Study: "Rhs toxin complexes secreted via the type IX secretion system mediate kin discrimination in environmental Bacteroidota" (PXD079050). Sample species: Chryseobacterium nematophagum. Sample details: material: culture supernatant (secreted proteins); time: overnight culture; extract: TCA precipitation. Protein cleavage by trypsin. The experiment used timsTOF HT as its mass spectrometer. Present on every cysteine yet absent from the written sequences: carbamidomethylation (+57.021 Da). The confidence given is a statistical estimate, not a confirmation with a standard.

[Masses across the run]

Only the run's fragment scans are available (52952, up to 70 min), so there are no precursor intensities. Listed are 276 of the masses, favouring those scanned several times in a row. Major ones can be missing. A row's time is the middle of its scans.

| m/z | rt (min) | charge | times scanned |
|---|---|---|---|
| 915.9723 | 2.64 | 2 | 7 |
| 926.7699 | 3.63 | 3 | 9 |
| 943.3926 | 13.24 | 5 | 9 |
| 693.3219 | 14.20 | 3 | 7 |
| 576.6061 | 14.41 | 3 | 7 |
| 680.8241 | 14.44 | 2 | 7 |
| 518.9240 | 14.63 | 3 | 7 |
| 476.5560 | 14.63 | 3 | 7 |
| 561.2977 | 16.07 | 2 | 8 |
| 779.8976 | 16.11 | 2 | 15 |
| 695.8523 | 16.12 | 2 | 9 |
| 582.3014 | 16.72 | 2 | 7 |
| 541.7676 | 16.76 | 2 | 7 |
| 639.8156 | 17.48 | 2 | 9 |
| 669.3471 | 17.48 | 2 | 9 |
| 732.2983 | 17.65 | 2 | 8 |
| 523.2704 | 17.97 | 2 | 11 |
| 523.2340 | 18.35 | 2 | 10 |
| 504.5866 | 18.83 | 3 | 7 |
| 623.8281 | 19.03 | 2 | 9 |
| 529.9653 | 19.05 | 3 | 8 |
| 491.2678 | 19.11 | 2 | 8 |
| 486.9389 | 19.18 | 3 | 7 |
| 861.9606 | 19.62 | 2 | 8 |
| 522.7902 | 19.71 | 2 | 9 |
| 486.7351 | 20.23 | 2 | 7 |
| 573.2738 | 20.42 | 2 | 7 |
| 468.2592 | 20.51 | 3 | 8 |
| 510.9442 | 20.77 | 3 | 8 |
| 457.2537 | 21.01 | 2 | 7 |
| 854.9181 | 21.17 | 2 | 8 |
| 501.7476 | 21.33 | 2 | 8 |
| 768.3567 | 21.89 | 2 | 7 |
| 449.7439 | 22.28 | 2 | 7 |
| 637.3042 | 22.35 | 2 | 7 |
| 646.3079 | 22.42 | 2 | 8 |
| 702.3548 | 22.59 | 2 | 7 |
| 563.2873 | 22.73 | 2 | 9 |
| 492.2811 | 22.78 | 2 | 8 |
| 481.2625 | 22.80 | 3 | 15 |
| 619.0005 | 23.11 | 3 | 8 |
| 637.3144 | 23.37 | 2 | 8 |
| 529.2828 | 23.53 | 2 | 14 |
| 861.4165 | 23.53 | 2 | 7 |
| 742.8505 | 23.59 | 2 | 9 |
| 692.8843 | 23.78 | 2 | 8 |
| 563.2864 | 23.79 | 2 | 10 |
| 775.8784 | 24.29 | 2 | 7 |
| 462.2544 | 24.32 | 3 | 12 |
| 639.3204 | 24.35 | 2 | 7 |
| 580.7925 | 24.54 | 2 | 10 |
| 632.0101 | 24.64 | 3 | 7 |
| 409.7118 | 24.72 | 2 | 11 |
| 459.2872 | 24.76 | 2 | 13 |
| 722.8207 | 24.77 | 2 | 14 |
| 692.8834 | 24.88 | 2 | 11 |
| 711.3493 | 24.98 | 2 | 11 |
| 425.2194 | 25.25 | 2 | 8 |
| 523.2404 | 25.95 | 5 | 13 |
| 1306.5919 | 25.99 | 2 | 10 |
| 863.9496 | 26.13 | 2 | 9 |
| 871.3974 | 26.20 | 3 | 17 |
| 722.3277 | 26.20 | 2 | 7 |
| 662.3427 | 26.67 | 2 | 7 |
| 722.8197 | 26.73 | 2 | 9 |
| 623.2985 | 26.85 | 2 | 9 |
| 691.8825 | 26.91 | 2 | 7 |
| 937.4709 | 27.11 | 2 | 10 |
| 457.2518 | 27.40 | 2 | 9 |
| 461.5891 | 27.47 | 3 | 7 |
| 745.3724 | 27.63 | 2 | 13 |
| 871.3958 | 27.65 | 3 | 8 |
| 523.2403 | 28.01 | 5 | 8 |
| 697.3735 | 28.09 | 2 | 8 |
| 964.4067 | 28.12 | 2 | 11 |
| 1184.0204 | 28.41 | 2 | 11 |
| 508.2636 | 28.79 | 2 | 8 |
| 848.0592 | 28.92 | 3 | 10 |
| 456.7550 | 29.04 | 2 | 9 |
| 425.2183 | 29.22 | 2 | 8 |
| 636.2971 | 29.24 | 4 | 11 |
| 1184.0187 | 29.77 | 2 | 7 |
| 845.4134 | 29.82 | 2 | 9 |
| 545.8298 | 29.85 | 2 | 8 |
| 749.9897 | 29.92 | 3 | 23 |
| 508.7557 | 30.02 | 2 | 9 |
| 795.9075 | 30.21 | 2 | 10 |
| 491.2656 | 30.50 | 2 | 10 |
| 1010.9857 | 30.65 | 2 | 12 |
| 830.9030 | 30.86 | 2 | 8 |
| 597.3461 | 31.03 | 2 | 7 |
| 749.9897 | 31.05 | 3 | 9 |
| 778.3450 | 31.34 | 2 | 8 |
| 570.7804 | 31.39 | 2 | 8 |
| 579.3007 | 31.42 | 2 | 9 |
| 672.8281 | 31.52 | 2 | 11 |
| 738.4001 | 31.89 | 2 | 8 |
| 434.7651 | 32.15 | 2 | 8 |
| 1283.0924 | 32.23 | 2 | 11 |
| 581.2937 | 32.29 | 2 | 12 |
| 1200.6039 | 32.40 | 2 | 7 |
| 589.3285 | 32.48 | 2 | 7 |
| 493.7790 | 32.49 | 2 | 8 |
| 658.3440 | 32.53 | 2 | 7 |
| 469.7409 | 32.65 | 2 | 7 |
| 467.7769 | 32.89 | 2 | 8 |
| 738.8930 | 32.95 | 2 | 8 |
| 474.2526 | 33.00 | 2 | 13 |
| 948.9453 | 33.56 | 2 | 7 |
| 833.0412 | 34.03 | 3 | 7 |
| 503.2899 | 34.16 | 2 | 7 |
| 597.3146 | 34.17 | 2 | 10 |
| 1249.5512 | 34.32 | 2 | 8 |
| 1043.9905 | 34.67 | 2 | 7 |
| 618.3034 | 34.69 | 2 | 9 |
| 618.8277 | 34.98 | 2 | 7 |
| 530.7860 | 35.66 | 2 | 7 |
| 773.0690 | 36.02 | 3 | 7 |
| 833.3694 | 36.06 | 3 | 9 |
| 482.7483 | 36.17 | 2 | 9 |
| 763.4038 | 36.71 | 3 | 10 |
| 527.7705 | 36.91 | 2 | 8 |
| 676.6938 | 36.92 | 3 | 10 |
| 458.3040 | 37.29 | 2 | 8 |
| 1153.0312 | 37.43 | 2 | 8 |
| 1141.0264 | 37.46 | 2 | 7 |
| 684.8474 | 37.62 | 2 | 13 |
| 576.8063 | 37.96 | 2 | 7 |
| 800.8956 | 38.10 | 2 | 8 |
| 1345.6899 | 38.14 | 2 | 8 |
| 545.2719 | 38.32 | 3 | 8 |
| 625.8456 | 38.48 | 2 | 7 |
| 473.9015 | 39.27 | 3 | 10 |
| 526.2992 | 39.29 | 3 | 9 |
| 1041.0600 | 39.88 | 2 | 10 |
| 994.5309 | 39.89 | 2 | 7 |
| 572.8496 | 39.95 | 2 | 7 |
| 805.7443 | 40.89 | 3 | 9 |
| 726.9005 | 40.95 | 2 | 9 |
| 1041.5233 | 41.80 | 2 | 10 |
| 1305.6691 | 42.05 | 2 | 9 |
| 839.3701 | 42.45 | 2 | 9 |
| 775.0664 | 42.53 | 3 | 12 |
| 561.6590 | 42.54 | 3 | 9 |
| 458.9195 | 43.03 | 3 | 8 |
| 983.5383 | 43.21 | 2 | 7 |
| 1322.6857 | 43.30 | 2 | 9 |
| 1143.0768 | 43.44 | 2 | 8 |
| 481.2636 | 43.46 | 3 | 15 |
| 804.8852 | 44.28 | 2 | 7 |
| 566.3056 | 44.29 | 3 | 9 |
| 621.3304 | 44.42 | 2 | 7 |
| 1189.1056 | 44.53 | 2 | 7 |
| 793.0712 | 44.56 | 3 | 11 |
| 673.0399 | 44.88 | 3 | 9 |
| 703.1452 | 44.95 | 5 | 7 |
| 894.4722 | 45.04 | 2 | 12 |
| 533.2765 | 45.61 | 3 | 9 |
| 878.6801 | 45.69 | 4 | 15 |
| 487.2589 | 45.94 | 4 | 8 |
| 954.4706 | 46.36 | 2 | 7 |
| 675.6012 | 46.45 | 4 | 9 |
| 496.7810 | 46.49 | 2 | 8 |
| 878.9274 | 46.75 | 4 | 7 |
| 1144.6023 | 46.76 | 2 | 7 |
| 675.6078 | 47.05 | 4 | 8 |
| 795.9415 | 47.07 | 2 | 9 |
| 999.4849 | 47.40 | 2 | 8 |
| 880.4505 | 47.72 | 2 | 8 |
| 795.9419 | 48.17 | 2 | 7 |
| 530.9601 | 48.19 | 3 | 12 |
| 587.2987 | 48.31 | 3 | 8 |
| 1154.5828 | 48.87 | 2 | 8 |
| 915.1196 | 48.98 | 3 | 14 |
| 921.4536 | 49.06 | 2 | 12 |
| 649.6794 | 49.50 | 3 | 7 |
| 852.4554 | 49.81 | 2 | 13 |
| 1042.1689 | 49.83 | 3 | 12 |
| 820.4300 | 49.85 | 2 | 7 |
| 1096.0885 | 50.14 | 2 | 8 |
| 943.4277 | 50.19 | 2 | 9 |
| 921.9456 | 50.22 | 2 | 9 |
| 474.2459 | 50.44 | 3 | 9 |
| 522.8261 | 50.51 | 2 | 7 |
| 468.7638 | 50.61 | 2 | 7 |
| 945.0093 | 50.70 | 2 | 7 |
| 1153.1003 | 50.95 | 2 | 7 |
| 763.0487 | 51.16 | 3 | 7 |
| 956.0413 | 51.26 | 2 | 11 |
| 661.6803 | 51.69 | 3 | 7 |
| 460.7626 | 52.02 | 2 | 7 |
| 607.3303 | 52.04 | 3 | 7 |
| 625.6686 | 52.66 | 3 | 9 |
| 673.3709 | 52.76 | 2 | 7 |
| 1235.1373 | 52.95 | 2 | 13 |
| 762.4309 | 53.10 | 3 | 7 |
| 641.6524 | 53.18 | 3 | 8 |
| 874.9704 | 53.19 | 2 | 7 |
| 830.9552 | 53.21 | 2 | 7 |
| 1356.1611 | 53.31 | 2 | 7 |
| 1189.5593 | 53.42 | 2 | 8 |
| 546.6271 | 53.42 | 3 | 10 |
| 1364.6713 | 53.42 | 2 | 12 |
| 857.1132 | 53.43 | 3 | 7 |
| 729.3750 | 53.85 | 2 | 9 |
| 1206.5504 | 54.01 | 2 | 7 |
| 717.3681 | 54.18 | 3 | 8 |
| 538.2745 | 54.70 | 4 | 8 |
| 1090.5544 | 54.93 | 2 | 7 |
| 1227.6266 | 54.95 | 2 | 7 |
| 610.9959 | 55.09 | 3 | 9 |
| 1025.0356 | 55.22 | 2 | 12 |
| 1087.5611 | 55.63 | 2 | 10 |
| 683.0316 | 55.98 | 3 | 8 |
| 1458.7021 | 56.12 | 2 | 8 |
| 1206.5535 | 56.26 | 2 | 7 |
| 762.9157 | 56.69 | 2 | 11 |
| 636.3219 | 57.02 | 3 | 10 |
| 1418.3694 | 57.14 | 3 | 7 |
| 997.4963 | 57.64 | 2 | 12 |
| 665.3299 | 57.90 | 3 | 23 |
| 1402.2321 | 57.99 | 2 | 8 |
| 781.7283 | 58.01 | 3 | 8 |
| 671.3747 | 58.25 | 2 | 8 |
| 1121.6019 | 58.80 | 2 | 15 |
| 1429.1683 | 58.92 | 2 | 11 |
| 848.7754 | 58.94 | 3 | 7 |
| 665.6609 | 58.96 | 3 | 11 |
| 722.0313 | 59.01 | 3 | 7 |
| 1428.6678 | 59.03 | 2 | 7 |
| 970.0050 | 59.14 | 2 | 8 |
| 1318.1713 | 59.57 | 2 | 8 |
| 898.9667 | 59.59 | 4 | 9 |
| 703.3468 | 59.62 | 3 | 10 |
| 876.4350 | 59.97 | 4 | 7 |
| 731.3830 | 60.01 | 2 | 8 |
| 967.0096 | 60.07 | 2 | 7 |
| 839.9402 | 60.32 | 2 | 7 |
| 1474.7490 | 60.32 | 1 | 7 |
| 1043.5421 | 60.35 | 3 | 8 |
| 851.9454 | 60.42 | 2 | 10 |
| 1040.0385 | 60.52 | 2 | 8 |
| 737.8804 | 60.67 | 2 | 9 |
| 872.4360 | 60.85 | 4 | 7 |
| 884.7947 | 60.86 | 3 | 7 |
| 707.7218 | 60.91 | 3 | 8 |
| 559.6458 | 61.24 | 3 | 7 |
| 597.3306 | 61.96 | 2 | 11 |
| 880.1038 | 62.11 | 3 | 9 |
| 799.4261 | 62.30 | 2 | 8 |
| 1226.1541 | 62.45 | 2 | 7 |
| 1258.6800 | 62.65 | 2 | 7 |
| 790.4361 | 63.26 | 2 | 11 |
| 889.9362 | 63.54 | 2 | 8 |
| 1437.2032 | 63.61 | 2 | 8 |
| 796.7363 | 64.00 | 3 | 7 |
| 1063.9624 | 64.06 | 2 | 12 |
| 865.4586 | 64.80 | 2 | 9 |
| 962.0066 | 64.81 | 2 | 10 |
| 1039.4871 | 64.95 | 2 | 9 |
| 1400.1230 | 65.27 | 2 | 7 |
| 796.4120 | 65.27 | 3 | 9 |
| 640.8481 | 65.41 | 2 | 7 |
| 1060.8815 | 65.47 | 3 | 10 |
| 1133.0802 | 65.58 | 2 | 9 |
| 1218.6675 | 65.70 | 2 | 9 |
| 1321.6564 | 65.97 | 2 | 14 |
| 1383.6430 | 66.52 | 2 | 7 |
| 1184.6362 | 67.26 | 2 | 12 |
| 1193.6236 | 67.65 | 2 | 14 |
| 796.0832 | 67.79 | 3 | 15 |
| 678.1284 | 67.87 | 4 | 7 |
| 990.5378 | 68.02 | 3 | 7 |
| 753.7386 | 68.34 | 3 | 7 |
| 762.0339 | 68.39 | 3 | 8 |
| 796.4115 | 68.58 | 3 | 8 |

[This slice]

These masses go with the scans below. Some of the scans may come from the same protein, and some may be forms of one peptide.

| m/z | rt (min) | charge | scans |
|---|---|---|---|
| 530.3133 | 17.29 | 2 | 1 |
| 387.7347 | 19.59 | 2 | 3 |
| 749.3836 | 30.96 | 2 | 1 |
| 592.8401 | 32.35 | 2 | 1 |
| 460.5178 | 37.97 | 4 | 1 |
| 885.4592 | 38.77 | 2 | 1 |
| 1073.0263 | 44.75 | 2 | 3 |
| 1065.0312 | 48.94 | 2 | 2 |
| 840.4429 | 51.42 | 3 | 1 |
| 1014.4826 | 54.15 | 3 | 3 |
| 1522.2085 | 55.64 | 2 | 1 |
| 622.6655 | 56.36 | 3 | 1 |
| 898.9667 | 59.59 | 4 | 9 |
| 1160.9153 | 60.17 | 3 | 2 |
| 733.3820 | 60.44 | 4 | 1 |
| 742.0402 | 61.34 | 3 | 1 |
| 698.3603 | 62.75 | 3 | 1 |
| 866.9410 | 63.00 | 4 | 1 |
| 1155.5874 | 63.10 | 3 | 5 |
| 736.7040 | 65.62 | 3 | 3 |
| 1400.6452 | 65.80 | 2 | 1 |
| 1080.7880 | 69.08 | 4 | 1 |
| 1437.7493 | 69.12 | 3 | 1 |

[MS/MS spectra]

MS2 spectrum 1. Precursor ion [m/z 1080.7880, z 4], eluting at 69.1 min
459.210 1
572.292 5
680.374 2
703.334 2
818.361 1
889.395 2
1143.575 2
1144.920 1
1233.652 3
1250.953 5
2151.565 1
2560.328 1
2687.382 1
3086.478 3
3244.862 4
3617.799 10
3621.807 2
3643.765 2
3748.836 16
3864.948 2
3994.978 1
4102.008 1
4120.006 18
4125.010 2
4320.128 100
Best candidate: TVEELMDAVDTWIEQPVRDQDKPFLMPIEDVFSITGR
Conf.: good, 90%
Protein: Elongation factor Tu (tuf, A0A3M7L765)
Peak assignments: b4 459.210, b5 572.292, y6 680.374, b6 703.334, b7 818.361, b8 889.395, y11 1233.652, y22 2560.328, y31 3617.799, y32 3748.836, y35-H2O 4102.008, y35 4120.006, precursor 4320.128

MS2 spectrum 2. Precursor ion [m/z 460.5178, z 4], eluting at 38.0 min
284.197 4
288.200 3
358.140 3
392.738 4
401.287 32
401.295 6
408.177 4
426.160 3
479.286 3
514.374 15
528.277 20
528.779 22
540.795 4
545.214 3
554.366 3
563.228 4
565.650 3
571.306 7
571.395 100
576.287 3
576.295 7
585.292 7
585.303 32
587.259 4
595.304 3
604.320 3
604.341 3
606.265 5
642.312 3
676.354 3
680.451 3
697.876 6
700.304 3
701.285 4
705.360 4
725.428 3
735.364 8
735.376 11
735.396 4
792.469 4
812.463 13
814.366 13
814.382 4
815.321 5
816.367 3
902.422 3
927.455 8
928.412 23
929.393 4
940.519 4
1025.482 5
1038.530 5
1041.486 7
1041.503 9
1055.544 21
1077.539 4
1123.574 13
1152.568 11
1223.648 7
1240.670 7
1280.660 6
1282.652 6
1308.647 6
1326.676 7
Best candidate: KILDRGEAGDNVGLLLR
Conf.: firm, 99%
Protein: Elongation factor Tu (tuf, A0A3M7L765)
Peak assignments: internal GLL 284.197, y2 288.200, y3 401.287, y4 514.374, b10++ 528.277, b10++ isotope 528.779, y5-NH3 554.366, y5 571.395, b11-H2O++ 576.295, b11++ 585.303, b7 812.463, b9 940.519, b10-NH3 1038.530, b10 1055.544, b11-NH3 1152.568, b13-NH3 1308.647

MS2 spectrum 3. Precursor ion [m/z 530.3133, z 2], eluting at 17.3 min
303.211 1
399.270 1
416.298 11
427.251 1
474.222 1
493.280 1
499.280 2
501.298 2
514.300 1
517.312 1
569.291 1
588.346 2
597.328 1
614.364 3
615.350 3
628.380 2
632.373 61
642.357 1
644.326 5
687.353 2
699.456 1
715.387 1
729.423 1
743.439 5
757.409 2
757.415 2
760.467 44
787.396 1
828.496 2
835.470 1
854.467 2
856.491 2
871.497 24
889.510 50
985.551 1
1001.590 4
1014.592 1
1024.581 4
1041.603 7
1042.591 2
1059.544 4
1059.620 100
Best candidate: GIEKTDIKR
Conf.: firm, 99%
Protein: Elongation factor Tu (tuf, A0A3M7L765)
Peak assignments: y2 303.211, y3-NH3 399.270, y3 416.298, internal EKTD 474.222, y4-NH3 514.300, y5-H2O 614.364, y5-NH3 615.350, y5 632.373, b6 644.326, y6-NH3 743.439, b7 757.409, y6 760.467, y7-H2O 871.497, y7 889.510, precursor 1059.620

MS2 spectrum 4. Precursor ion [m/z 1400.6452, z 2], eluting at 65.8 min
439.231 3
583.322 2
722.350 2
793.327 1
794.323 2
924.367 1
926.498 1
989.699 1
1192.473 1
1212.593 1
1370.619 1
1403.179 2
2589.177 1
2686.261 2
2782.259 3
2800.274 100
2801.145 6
Best candidate: NPQVPVEEIEDVIFGCANQAGEDNR
Conf.: tentative, 60%
Protein: Beta-ketoadipyl-CoA thiolase (pcaF, A0A3M7LEH3), if the peptide is right
Peak assignments: b4 439.231, y23 2589.177, y24 2686.261, precursor 2800.274

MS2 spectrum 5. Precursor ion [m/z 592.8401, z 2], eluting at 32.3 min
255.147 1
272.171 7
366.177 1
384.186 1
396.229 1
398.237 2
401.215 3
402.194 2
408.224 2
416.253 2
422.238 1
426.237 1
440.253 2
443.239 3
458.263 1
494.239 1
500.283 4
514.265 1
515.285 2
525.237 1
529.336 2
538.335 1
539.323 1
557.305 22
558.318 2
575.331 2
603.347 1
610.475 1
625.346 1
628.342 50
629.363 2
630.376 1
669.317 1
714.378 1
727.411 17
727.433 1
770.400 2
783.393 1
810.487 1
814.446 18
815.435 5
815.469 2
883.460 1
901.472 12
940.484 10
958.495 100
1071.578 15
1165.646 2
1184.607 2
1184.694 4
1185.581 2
Best candidate: ILGSSVAGVEPR
Conf.: firm, 99%
Protein: Beta-ketoadipyl-CoA thiolase (pcaF, A0A3M7LEH3)
Peak assignments: y2-NH3 255.147, y2 272.171, y3-NH3 384.186, y3 401.215, b5-H2O 440.253, b5 458.263, y4 500.283, b6-H2O 539.323, y5 557.305, y6 628.342, y7 727.411, y8 814.446, y9-H2O 883.460, y9 901.472, y10-H2O 940.484, y10 958.495, y11 1071.578

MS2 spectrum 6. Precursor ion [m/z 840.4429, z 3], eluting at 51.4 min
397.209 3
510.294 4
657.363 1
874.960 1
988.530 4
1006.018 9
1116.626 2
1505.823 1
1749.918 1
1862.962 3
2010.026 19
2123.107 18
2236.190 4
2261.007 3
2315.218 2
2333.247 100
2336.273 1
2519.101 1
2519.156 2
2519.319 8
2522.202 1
Best candidate: GEPIIFNQDEFIKPTSSIEGLGK
Conf.: good, 90%
Protein: Beta-ketoadipyl-CoA thiolase (pcaF, A0A3M7LEH3)
Peak assignments: b4 397.209, b5 510.294, b6 657.363, y16++ 874.960, y10 988.530, y11 1116.626, y14 1505.823, y17 1862.962, y18 2010.026, y19 2123.107, y20 2236.190, y21-H2O 2315.218, y21 2333.247, precursor 2519.319

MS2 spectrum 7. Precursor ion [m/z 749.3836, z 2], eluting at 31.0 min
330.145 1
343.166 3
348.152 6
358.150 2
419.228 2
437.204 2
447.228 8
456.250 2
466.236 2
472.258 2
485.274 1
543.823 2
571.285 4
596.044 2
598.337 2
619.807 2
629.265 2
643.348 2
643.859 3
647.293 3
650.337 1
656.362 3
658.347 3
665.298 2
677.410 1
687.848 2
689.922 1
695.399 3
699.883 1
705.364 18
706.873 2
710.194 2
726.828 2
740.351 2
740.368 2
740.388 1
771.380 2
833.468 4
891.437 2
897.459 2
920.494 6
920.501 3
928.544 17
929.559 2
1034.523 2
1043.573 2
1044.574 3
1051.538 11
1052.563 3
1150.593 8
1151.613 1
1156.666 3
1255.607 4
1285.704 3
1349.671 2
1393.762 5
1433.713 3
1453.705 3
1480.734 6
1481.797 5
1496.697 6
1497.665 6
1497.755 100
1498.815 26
Best candidate: SPYVMSKPSAAFGR
Conf.: good, 90%
Protein: Beta-ketoadipyl-CoA thiolase (pcaF, A0A3M7LEH3)
Peak assignments: b3-H2O 330.145, b3 348.152, a4 419.228, b8-NH3++ 437.204, b4 447.228, b6-H2O 647.293, b6 665.298, y7 705.364, precursor-H2O++ 740.368, y8 833.468, y9 920.494, y10-NH3 1034.523, y10 1051.538, y11 1150.593, precursor 1497.755

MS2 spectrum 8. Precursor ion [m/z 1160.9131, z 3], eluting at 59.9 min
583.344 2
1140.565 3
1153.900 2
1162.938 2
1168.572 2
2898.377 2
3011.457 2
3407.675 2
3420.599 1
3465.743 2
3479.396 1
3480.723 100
Best candidate: IEAGVINTGDPVDIVGM[+15.9949]GDEKLTSTITGVEMFR
Conf.: tentative, 55%
Protein: Elongation factor Tu (tuf, A0A3M7L765), if the peptide is right
Peak assignments: b6 583.344, y10 1140.565, y27 2898.377, y28 3011.457, precursor 3480.723

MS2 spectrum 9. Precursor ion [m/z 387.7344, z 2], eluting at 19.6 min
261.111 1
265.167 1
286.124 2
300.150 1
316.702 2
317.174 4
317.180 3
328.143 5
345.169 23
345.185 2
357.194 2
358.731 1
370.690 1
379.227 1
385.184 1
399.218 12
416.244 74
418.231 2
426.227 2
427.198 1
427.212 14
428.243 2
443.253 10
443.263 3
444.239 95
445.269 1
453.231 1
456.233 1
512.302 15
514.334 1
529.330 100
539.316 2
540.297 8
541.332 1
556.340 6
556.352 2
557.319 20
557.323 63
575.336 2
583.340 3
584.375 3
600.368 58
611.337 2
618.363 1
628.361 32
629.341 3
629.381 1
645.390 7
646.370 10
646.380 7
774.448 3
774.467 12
Best candidate: RGMVIAK
Conf.: good, 90%
Protein: Elongation factor Tu (tuf, A0A3M7L765)
Peak assignments: a3 317.174, b3-NH3 328.143, b3 345.169, precursor-NH3++ 379.227, a4 416.244, b4-H2O 426.227, b4-NH3 427.212, b4 444.239, a5 529.330, b5-H2O 539.316, b5-NH3 540.297, b5 557.323, a6 600.368, b6-NH3 611.337, y6 618.363, b6 628.361, precursor 774.467

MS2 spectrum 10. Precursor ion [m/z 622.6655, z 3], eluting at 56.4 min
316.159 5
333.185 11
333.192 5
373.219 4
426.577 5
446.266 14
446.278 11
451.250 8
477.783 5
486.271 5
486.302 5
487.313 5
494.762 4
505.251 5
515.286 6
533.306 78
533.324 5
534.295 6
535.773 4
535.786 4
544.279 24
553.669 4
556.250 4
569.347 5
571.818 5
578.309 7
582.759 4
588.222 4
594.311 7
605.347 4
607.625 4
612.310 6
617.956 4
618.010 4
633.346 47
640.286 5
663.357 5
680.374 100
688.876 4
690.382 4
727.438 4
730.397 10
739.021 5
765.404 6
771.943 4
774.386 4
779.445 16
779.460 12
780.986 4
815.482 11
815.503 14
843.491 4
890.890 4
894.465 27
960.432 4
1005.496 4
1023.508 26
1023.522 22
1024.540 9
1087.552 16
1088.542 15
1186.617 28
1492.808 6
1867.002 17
Best candidate: KPFLM[+15.9949]PIEDVFSITGR
Conf.: firm, 99%
Protein: Elongation factor Tu (tuf, A0A3M7L765)
Peak assignments: y3-NH3 316.159, y3 333.185, b3 373.219, y4 446.278, b4 486.302, internal PFLM[+15.9949] 505.251, y5-H2O 515.286, y5 533.306, b9-NH3++ 535.773, b9++ 544.279, b5-CH4SO 569.347, a5 605.347, b5 633.346, y6-NH3 663.357, y6 680.374, b6 730.397, y7 779.445, a7 815.482, b7 843.491, y8 894.465, y9-H2O 1005.496, y9 1023.508, b9 1087.552, b10 1186.617

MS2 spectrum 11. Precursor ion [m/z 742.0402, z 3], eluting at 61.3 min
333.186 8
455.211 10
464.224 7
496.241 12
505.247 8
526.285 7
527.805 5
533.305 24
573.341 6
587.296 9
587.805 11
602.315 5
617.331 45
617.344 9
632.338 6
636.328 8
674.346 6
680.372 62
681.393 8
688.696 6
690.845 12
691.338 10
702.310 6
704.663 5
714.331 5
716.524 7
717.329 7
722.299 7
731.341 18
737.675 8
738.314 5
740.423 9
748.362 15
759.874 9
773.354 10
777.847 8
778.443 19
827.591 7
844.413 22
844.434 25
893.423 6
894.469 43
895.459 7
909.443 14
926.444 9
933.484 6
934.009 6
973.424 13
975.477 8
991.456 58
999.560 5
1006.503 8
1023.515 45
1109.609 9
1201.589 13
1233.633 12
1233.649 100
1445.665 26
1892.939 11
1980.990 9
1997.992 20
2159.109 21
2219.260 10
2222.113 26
Against scan 10, this peptide measures about 358.12 Da heavier. The peaks in common include that scan's y3, y5, y6, y8 and y9. Shifted by that mass: that scan's b3 to 731.341 (b6 here), b4 to 844.413 (b7 here), b5 to 991.456 (b8 here), b7 to 1201.589 (b10 here), b9 to 1445.665 (b12 here).
Best candidate: DQDKPFLM[+15.9949]PIEDVFSITGR
Conf.: firm, 99%
Protein: Elongation factor Tu (tuf, A0A3M7L765)
Peak assignments: y3 333.186, internal PIED 455.211, b8++ 496.241, internal PFLM[+15.9949] 505.247, y5 533.305, y11++ 617.331, y6 680.372, y12++ 690.845, b12-H2O++ 714.331, b6 731.341, b7 844.413, y8 894.469, y16++ 933.484, b8 991.456, y9-NH3 1006.503, y9 1023.515, b10 1201.589, y11 1233.649, b12 1445.665, y17 1980.990

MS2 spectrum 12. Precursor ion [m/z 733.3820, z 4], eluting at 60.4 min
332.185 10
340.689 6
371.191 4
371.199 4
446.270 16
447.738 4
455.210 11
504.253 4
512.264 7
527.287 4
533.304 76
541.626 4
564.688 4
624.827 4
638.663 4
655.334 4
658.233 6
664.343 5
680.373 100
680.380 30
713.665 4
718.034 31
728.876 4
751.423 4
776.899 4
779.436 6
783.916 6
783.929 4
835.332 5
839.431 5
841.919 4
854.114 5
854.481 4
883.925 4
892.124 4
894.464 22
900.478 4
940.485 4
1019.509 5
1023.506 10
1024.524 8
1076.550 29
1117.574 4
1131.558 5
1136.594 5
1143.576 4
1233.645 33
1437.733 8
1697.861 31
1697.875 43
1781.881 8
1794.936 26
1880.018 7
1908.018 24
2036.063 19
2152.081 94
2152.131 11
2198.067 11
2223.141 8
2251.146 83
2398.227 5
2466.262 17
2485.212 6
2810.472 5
Compared with scan 11, the neutral mass is about 706.40 Da heavier. The peaks in common include scan 11's y5, y6, y8, y9 and y11. Moved by the same mass: scan 11's b8 to 1697.861 (b14 here), b10 to 1908.018 (b16 here), b12 to 2152.081 (b18 here).
Best candidate: IEQPVRDQDKPFLMPIEDVFSITGR
Conf.: good, 90%
Protein: Elongation factor Tu (tuf, A0A3M7L765)
Peak assignments: y6++ 340.689, b3 371.191, y4 446.270, y8++ 447.738, internal PIED 455.210, y9++ 512.264, y5 533.304, y6 680.373, b18+++ 718.034, precursor-H2O++++ 728.876, y7 779.436, b13++ 783.916, y22+++ 854.114, y8 894.464, b23+++ 900.478, y9 1023.506, b18++ 1076.550, b19-NH3++ 1117.574, y10 1136.594, y11 1233.645, b14 1697.861, b15 1794.936, a16 1880.018, b16 1908.018, b18 2152.081, a19 2223.141, b19 2251.146, b20 2398.227, b21 2485.212

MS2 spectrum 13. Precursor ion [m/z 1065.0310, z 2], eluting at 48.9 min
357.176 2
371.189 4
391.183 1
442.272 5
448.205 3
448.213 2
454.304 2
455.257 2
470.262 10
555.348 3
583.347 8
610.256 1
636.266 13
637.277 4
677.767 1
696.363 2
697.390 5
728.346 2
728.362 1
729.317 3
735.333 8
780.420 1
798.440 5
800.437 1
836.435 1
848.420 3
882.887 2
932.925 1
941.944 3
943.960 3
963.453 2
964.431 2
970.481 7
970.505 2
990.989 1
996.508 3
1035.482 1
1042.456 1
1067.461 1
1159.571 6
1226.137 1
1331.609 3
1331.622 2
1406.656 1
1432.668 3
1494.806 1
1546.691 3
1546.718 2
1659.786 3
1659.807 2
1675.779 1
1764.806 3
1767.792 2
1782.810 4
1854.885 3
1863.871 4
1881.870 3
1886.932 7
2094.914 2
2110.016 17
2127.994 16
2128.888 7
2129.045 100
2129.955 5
Best candidate: IEAGVINTGDPVDIVGMGDEK
Conf.: firm, 99%
Protein: Elongation factor Tu (tuf, A0A3M7L765)
Peak assignments: internal EAGV 357.176, b4 371.189, y3 391.183, y4 448.205, b5 470.262, a6 555.348, b6 583.347, y6 636.266, b7 697.390, y7 735.333, b8-H2O 780.420, b8 798.440, y8 848.420, y19++ 943.960, y9 963.453, b10 970.481, y11 1159.571, y13 1331.609, y14 1432.668, y15 1546.718, y16 1659.786, y19 1886.932, precursor 2129.045

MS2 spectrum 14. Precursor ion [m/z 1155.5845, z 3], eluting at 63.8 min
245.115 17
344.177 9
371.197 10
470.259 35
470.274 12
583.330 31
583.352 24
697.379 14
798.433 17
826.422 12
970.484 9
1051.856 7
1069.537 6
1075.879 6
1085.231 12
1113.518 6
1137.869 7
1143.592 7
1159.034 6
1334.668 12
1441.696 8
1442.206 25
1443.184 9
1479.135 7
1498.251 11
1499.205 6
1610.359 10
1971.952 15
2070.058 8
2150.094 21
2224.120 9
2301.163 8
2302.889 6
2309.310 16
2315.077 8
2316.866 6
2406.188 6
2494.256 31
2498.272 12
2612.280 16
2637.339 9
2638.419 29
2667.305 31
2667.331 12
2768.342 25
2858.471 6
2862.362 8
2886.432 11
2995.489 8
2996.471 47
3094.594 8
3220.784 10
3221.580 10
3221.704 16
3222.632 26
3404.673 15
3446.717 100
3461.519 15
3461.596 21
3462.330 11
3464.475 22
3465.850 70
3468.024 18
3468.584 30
Against scan 13, the neutral mass is about 1335.68 Da heavier. Shared peaks include that scan's b4, b5, b6, b7, b8 and b10. Moved by the same mass: that scan's y6 to 1971.952 (y18 here), y13 to 2667.305 (y25 here), y14 to 2768.342 (y26 here), y16 to 2995.489 (y28 here), y19 to 3222.632 (y31 here).
Best candidate: IEAGVINTGDPVDIVGMGDEKLTSTITGVEMFR
Conf.: good, 90%
Protein: Elongation factor Tu (tuf, A0A3M7L765)
Peak assignments: b4 371.197, b5 470.259, b6 583.352, b7 697.379, b8 798.433, b10 970.484, y27++ 1441.696, y27++ isotope 1442.206, y28++ 1498.251, y18 1971.952, b22 2224.120, y25 2667.305, y26 2768.342, y28 2995.489, y29 3094.594, y31 3222.632

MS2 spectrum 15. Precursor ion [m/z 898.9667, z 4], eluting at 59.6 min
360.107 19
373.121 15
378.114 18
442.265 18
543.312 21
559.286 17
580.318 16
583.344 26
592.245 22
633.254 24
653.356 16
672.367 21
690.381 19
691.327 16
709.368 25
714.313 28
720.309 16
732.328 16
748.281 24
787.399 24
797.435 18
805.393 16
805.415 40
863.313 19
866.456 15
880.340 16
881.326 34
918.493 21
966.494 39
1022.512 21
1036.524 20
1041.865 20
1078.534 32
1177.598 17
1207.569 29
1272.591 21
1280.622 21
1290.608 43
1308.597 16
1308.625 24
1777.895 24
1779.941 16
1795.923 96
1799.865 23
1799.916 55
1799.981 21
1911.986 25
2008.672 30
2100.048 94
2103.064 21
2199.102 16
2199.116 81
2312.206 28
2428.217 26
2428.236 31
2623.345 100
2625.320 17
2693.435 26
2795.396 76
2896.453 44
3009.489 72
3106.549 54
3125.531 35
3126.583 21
Against scan 14, the neutral mass is about 128.11 Da heavier. The peaks in common include scan 14's b6. Moved by the same mass: scan 14's y18 to 2100.048 (y19 here), y25 to 2795.396 (y26 here), y26 to 2896.453 (y27 here).
Best candidate: IEAGVINTGDPVDIVGMGDEKLTSTITGVEMFRK
Conf.: good, 90%
Protein: Elongation factor Tu (tuf, A0A3M7L765)
Peak assignments: b6 583.344, y14-NH3++ 797.435, y7 866.456, y29+++ 1041.865, y17 1911.986, y19 2100.048, y20 2199.116, y21 2312.206, y24 2623.345, y26 2795.396, y27 2896.453, y29-NH3 3106.549, b31-H2O 3125.531

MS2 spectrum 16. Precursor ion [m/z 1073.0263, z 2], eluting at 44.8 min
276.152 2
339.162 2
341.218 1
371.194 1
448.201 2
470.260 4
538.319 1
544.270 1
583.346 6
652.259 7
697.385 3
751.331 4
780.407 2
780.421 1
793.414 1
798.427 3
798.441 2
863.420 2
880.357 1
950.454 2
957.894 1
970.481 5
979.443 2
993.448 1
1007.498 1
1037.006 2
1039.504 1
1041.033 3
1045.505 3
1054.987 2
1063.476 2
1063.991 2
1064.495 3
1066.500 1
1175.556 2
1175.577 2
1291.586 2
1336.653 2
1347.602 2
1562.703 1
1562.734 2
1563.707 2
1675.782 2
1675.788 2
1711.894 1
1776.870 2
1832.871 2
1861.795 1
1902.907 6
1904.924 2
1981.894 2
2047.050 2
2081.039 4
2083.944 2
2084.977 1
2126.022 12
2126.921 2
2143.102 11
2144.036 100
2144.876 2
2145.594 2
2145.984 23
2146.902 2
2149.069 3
Compared with scan 13, this peptide measures about 15.99 Da heavier. The peaks in common include scan 13's b4, b5, b6, b7, b8, b10 and y4. Moved by the same mass: that scan's y6 to 652.259, y7 to 751.331, y9 to 979.443, y11 to 1175.556, y13 to 1347.602.
Best candidate: IEAGVINTGDPVDIVGM[+15.9949]GDEK
Conf.: firm, 99%
Protein: Elongation factor Tu (tuf, A0A3M7L765)
Peak assignments: y2 276.152, internal AGVI 341.218, b4 371.194, y4 448.201, b5 470.260, b6 583.346, y6 652.259, b7 697.385, y7 751.331, b8-H2O 780.421, b8 798.441, b10 970.481, y9 979.443, precursor-NH3++ 1064.495, y11 1175.556, y13 1347.602, y15 1562.703, y15 isotope 1563.707, y16 1675.782, y19 1902.907, b20-NH3 1981.894

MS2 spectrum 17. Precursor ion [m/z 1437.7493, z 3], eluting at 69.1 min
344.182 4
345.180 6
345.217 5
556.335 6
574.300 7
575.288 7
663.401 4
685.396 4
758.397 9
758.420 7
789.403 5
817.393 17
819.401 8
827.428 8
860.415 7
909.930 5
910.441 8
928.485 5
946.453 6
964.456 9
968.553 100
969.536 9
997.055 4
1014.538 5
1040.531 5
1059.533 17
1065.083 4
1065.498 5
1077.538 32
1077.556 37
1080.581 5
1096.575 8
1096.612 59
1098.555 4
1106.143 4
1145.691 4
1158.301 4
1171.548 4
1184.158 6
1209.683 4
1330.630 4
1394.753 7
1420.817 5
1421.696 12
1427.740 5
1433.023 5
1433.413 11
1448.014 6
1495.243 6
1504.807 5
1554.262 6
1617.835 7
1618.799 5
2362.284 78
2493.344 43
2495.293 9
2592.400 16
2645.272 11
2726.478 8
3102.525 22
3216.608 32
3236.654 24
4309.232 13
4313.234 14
Best candidate: TTDVTGEIFLPEGVEMVMPGDNLTITVELLQPIALNDGLR
Conf.: good, 90%
Protein: Elongation factor Tu (tuf, A0A3M7L765)
Peak assignments: y5 574.300, y7 758.420, a8 789.403, b8 817.393, b9-H2O 946.453, b9 964.456, y9 968.553, b10-H2O 1059.533, b10 1077.538, y10 1096.612, y11 1209.683, y28++ 1504.807, y30++ 1617.835, y22 2362.284, y23 2493.344, y24 2592.400, b29 3102.525, y30-H2O 3216.608

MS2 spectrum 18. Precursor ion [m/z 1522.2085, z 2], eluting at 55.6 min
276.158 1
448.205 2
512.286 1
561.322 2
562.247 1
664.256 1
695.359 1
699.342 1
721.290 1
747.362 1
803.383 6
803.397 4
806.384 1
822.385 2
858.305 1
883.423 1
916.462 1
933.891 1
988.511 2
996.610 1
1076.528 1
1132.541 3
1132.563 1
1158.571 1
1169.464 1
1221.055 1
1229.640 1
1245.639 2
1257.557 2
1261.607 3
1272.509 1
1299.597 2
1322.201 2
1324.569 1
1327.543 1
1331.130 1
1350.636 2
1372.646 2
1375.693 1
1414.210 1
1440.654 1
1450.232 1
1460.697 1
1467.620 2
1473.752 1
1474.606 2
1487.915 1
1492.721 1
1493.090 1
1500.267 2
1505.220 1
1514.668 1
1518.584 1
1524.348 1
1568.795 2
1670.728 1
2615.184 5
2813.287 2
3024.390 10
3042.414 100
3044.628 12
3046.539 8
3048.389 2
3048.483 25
Best candidate: DLLSTYEYDGDNSPVIQ[+0.9840]GSALGALN[+0.9840]GDEK
Conf.: fair, 75%
Other contenders: DLLSTYEYDGDN[+0.9840]SPVIQGSALGALN[+0.9840]GDEK [speculative, 10%]
Protein: Elongation factor Tu (tuf, A0A3M7L765)
Peak assignments (first sequence): y2 276.158, y4 448.205, y7 747.362, b7 822.385, y10 988.511, y12 1132.541, y24++ 1257.557, y13 1261.607, b11 1272.509, y25-NH3++ 1299.597, y15 1473.752, y25 2615.184

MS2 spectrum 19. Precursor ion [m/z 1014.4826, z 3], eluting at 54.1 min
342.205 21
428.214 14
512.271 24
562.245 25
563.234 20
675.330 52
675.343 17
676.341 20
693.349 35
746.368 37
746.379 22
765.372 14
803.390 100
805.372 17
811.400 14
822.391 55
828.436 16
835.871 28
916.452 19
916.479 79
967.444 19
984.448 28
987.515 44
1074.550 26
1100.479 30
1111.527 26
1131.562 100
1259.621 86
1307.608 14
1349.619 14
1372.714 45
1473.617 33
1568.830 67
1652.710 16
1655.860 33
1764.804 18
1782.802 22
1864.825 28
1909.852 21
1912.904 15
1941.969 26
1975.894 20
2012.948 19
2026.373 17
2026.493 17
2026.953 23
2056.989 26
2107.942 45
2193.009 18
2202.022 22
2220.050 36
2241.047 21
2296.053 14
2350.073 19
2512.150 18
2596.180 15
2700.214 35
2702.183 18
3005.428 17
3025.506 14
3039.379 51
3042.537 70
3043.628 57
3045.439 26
Best candidate: DLLSTYEYDGDNSPVIQGSALGALNGDEK
Conf.: firm, 99%
Protein: Elongation factor Tu (tuf, A0A3M7L765)
Peak assignments: b3 342.205, b5-H2O 512.271, y5 562.245, y6 675.330, b6 693.349, y7 746.368, y8 803.390, b7 822.391, y17++ 828.436, y9 916.479, b8-H2O 967.444, y10 987.515, y11 1074.550, b9 1100.479, y12 1131.562, y13 1259.621, y14 1372.714, b13 1473.617, y16 1568.830, b15-NH3 1652.710, y17 1655.860, b16-H2O 1764.804, b16 1782.802, y20 1941.969, y21 2056.989, b20-H2O 2107.942, y22-H2O 2202.022, y22 2220.050, b22 2296.053, b23-NH3 2350.073, y24 2512.150, y25-NH3 2596.180, y26 2700.214

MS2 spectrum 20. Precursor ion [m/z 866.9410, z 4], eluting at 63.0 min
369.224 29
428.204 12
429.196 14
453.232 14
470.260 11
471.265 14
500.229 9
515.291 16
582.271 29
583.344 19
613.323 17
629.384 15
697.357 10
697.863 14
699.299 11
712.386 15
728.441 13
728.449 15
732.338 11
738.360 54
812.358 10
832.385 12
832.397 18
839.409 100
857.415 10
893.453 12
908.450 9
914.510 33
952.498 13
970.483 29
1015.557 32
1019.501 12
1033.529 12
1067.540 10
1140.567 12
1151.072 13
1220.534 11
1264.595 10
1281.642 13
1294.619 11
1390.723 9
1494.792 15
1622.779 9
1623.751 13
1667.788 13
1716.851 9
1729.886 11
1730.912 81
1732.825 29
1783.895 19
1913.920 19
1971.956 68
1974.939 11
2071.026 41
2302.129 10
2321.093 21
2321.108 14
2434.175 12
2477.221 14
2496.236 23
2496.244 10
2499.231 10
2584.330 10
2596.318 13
The same neutral mass as scan 14, at another charge. The peaks in common include that scan's b5, b6, b10 and y18.
Best candidate: IEAGVINTGDPVDIVGMGDEKLTSTITGVEMFR
Conf.: good, 90%
Protein: Elongation factor Tu (tuf, A0A3M7L765)
Peak assignments: y3 453.232, b5 470.260, y4 582.271, b6 583.344, y6 738.360, y7 839.409, y8 952.498, b10 970.483, b11 1067.540, y10 1140.567, b13-NH3 1264.595, b13 1281.642, y16 1783.895, y18 1971.956, y19 2071.026, y23-H2O 2477.221, b25-NH3 2496.236

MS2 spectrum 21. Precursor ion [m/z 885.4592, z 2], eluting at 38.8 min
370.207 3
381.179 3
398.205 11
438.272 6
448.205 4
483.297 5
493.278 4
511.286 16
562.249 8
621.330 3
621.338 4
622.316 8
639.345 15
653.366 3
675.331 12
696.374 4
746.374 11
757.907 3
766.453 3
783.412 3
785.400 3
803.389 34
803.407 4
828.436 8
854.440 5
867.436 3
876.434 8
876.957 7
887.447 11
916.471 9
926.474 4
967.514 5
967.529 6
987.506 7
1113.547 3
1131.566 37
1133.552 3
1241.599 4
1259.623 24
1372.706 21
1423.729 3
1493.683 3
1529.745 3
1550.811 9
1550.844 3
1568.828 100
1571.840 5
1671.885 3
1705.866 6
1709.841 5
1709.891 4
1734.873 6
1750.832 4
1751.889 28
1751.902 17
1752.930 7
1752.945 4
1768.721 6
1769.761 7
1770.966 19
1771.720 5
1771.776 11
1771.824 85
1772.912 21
Against scan 19, the neutral mass is about 1271.52 Da lighter. Recurring here: scan 19's y8, y9, y10, y12, y13, y14, y16 and y17++. Shifted by that mass: scan 19's b16 to 511.286 (b5 here).
Best candidate: NSPVIQGSALGALNGDEK
Conf.: firm, 99%
Protein: Elongation factor Tu (tuf, A0A3M7L765)
Peak assignments: a4 370.207, b4-NH3 381.179, b4 398.205, internal PVIQ 438.272, y4 448.205, b5-H2O 493.278, b5 511.286, y5 562.249, b6-H2O 621.338, b6-NH3 622.316, b6 639.345, y6 675.331, b7 696.374, y7 746.374, b8 783.412, y8 803.389, y17++ 828.436, b9 854.440, precursor-H2O++ 876.434, precursor-NH3++ 876.957, y9 916.471, b10 967.514, y10 987.506, y12-H2O 1113.547, y12 1131.566, y13-H2O 1241.599, y13 1259.623, y14 1372.706, y16-H2O 1550.811, y16 1568.828

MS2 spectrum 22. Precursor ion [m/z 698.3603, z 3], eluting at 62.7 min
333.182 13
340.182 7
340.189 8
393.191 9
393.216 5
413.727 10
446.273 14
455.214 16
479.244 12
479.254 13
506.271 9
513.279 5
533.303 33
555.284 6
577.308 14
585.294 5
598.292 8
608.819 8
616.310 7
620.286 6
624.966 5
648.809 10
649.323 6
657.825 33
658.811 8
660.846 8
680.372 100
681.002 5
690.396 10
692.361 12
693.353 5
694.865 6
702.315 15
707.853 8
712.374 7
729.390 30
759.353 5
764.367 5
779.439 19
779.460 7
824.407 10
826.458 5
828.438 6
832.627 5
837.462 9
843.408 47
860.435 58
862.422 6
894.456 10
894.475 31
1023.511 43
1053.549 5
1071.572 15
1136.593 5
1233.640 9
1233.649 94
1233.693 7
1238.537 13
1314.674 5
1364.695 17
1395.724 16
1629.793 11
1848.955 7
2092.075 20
Against scan 12, this peptide measures about 837.44 Da lighter. Shared peaks include that scan's y4, y5, y6, y7, y8, y9, y10 and y11. Moved by the same mass, divided by the ion's charge: scan 12's b14 to 860.435 (b7 here), b18++ to 657.825 (b11++ here).
Best candidate: QDKPFLMPIEDVFSITGR
Conf.: firm, 99%
Protein: Elongation factor Tu (tuf, A0A3M7L765)
Peak assignments: internal PIE 340.189, y4 446.273, internal PIED 455.214, b8++ 479.244, y5 533.303, b5-H2O 598.292, y11-NH3++ 608.819, b5 616.310, b11-H2O++ 648.809, b11++ 657.825, y6 680.372, precursor-H2O+++ 692.361, b6-NH3 712.374, b6 729.390, y7 779.439, b14++ 824.407, b7-NH3 843.408, b7 860.435, y8 894.475, y9 1023.511, b9-NH3 1053.549, y10 1136.593, y11 1233.649, y12 1364.695, b14-H2O 1629.793

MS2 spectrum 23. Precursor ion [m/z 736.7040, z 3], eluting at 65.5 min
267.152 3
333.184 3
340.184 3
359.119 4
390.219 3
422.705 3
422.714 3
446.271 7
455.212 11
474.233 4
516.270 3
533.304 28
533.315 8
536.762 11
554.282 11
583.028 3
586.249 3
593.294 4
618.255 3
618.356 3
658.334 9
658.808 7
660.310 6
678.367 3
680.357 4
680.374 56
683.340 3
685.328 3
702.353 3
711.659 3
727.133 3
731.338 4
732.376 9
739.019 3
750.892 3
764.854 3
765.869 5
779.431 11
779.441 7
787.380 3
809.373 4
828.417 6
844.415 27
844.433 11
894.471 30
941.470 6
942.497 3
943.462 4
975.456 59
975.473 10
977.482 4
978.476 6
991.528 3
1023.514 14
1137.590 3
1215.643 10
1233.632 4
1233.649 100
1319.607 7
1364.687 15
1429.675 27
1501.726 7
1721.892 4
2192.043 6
Against scan 11, this peptide measures about 16.01 Da lighter. Shared peaks include scan 11's b6, b7, y3, y5, y6, y8, y9 and y11. Shifted by that mass: scan 11's b8 to 975.456, b12 to 1429.675.
Best candidate: DQDKPFLMPIEDVFSITGR
Conf.: firm, 99%
Protein: Elongation factor Tu (tuf, A0A3M7L765)
Peak assignments: y5++ 267.152, y3 333.184, b3 359.119, y7++ 390.219, b7++ 422.714, y4 446.271, internal PIED 455.212, y5-NH3 516.270, y5 533.304, b9++ 536.762, internal PIEDV 554.282, b10++ 593.294, y6 680.374, b6 731.338, y7 779.441, b7 844.415, y8 894.471, b8 975.456, y9 1023.514, y11-H2O 1215.643, y11 1233.649, y12 1364.687, b12 1429.675, y15 1721.892

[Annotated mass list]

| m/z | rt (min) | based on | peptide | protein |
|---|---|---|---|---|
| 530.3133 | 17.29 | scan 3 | GIEKTDIKR | tuf |
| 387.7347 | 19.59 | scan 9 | RGMVIAK | tuf |
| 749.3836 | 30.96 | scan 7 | SPYVMSKPSAAFGR | pcaF |
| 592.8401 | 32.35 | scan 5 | ILGSSVAGVEPR | pcaF |
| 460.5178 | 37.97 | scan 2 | KILDRGEAGDNVGLLLR | tuf |
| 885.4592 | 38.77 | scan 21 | NSPVIQGSALGALNGDEK | tuf |
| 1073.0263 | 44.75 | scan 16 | IEAGVINTGDPVDIVGM[+15.9949]GDEK | tuf |
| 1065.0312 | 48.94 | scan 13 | IEAGVINTGDPVDIVGMGDEK | tuf |
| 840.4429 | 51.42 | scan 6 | GEPIIFNQDEFIKPTSSIEGLGK | pcaF |
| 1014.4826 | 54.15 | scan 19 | DLLSTYEYDGDNSPVIQGSALGALNGDEK | tuf |
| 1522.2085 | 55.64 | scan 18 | DLLSTYEYDGDNSPVIQ[+0.9840]GSALGALN[+0.9840]GDEK (site uncertain) | tuf |
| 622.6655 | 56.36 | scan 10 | KPFLM[+15.9949]PIEDVFSITGR | tuf |
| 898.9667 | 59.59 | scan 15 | IEAGVINTGDPVDIVGMGDEKLTSTITGVEMFRK | tuf |
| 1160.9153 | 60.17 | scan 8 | IEAGVINTGDPVDIVGM[+15.9949]GDEKLTSTITGVEMFR (uncertain) | tuf, if the peptide is right |
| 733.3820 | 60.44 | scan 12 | IEQPVRDQDKPFLMPIEDVFSITGR | tuf |
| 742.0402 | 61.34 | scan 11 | DQDKPFLM[+15.9949]PIEDVFSITGR | tuf |
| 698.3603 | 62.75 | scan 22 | QDKPFLMPIEDVFSITGR | tuf |
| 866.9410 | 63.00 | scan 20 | IEAGVINTGDPVDIVGMGDEKLTSTITGVEMFR | tuf |
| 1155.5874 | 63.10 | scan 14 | IEAGVINTGDPVDIVGMGDEKLTSTITGVEMFR | tuf |
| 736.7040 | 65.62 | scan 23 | DQDKPFLMPIEDVFSITGR | tuf |
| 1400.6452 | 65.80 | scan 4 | NPQVPVEEIEDVIFGCANQAGEDNR (uncertain) | pcaF, if the peptide is right |
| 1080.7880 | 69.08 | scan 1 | TVEELMDAVDTWIEQPVRDQDKPFLMPIEDVFSITGR | tuf |
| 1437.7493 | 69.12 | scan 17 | TTDVTGEIFLPEGVEMVMPGDNLTITVELLQPIALNDGLR | tuf |

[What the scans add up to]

- Scans 1, 2, 3, 9, 10, 11, 12, 13, 14, 15, 16, 17, 18, 19, 20, 21, 22 and 23: 14 peptides of Elongation factor Tu (tuf, A0A3M7L765). These scans cover residues 156-184, 188-224, 232-296 and 336-375 of its 395 residues. Scan 8 may belong here too.
- Scans 5, 6 and 7: 3 peptides of Beta-ketoadipyl-CoA thiolase (pcaF, A0A3M7LEH3). These scans cover residues 123-136, 215-237 and 282-293 of its 401 residues. Scan 4 may belong here too.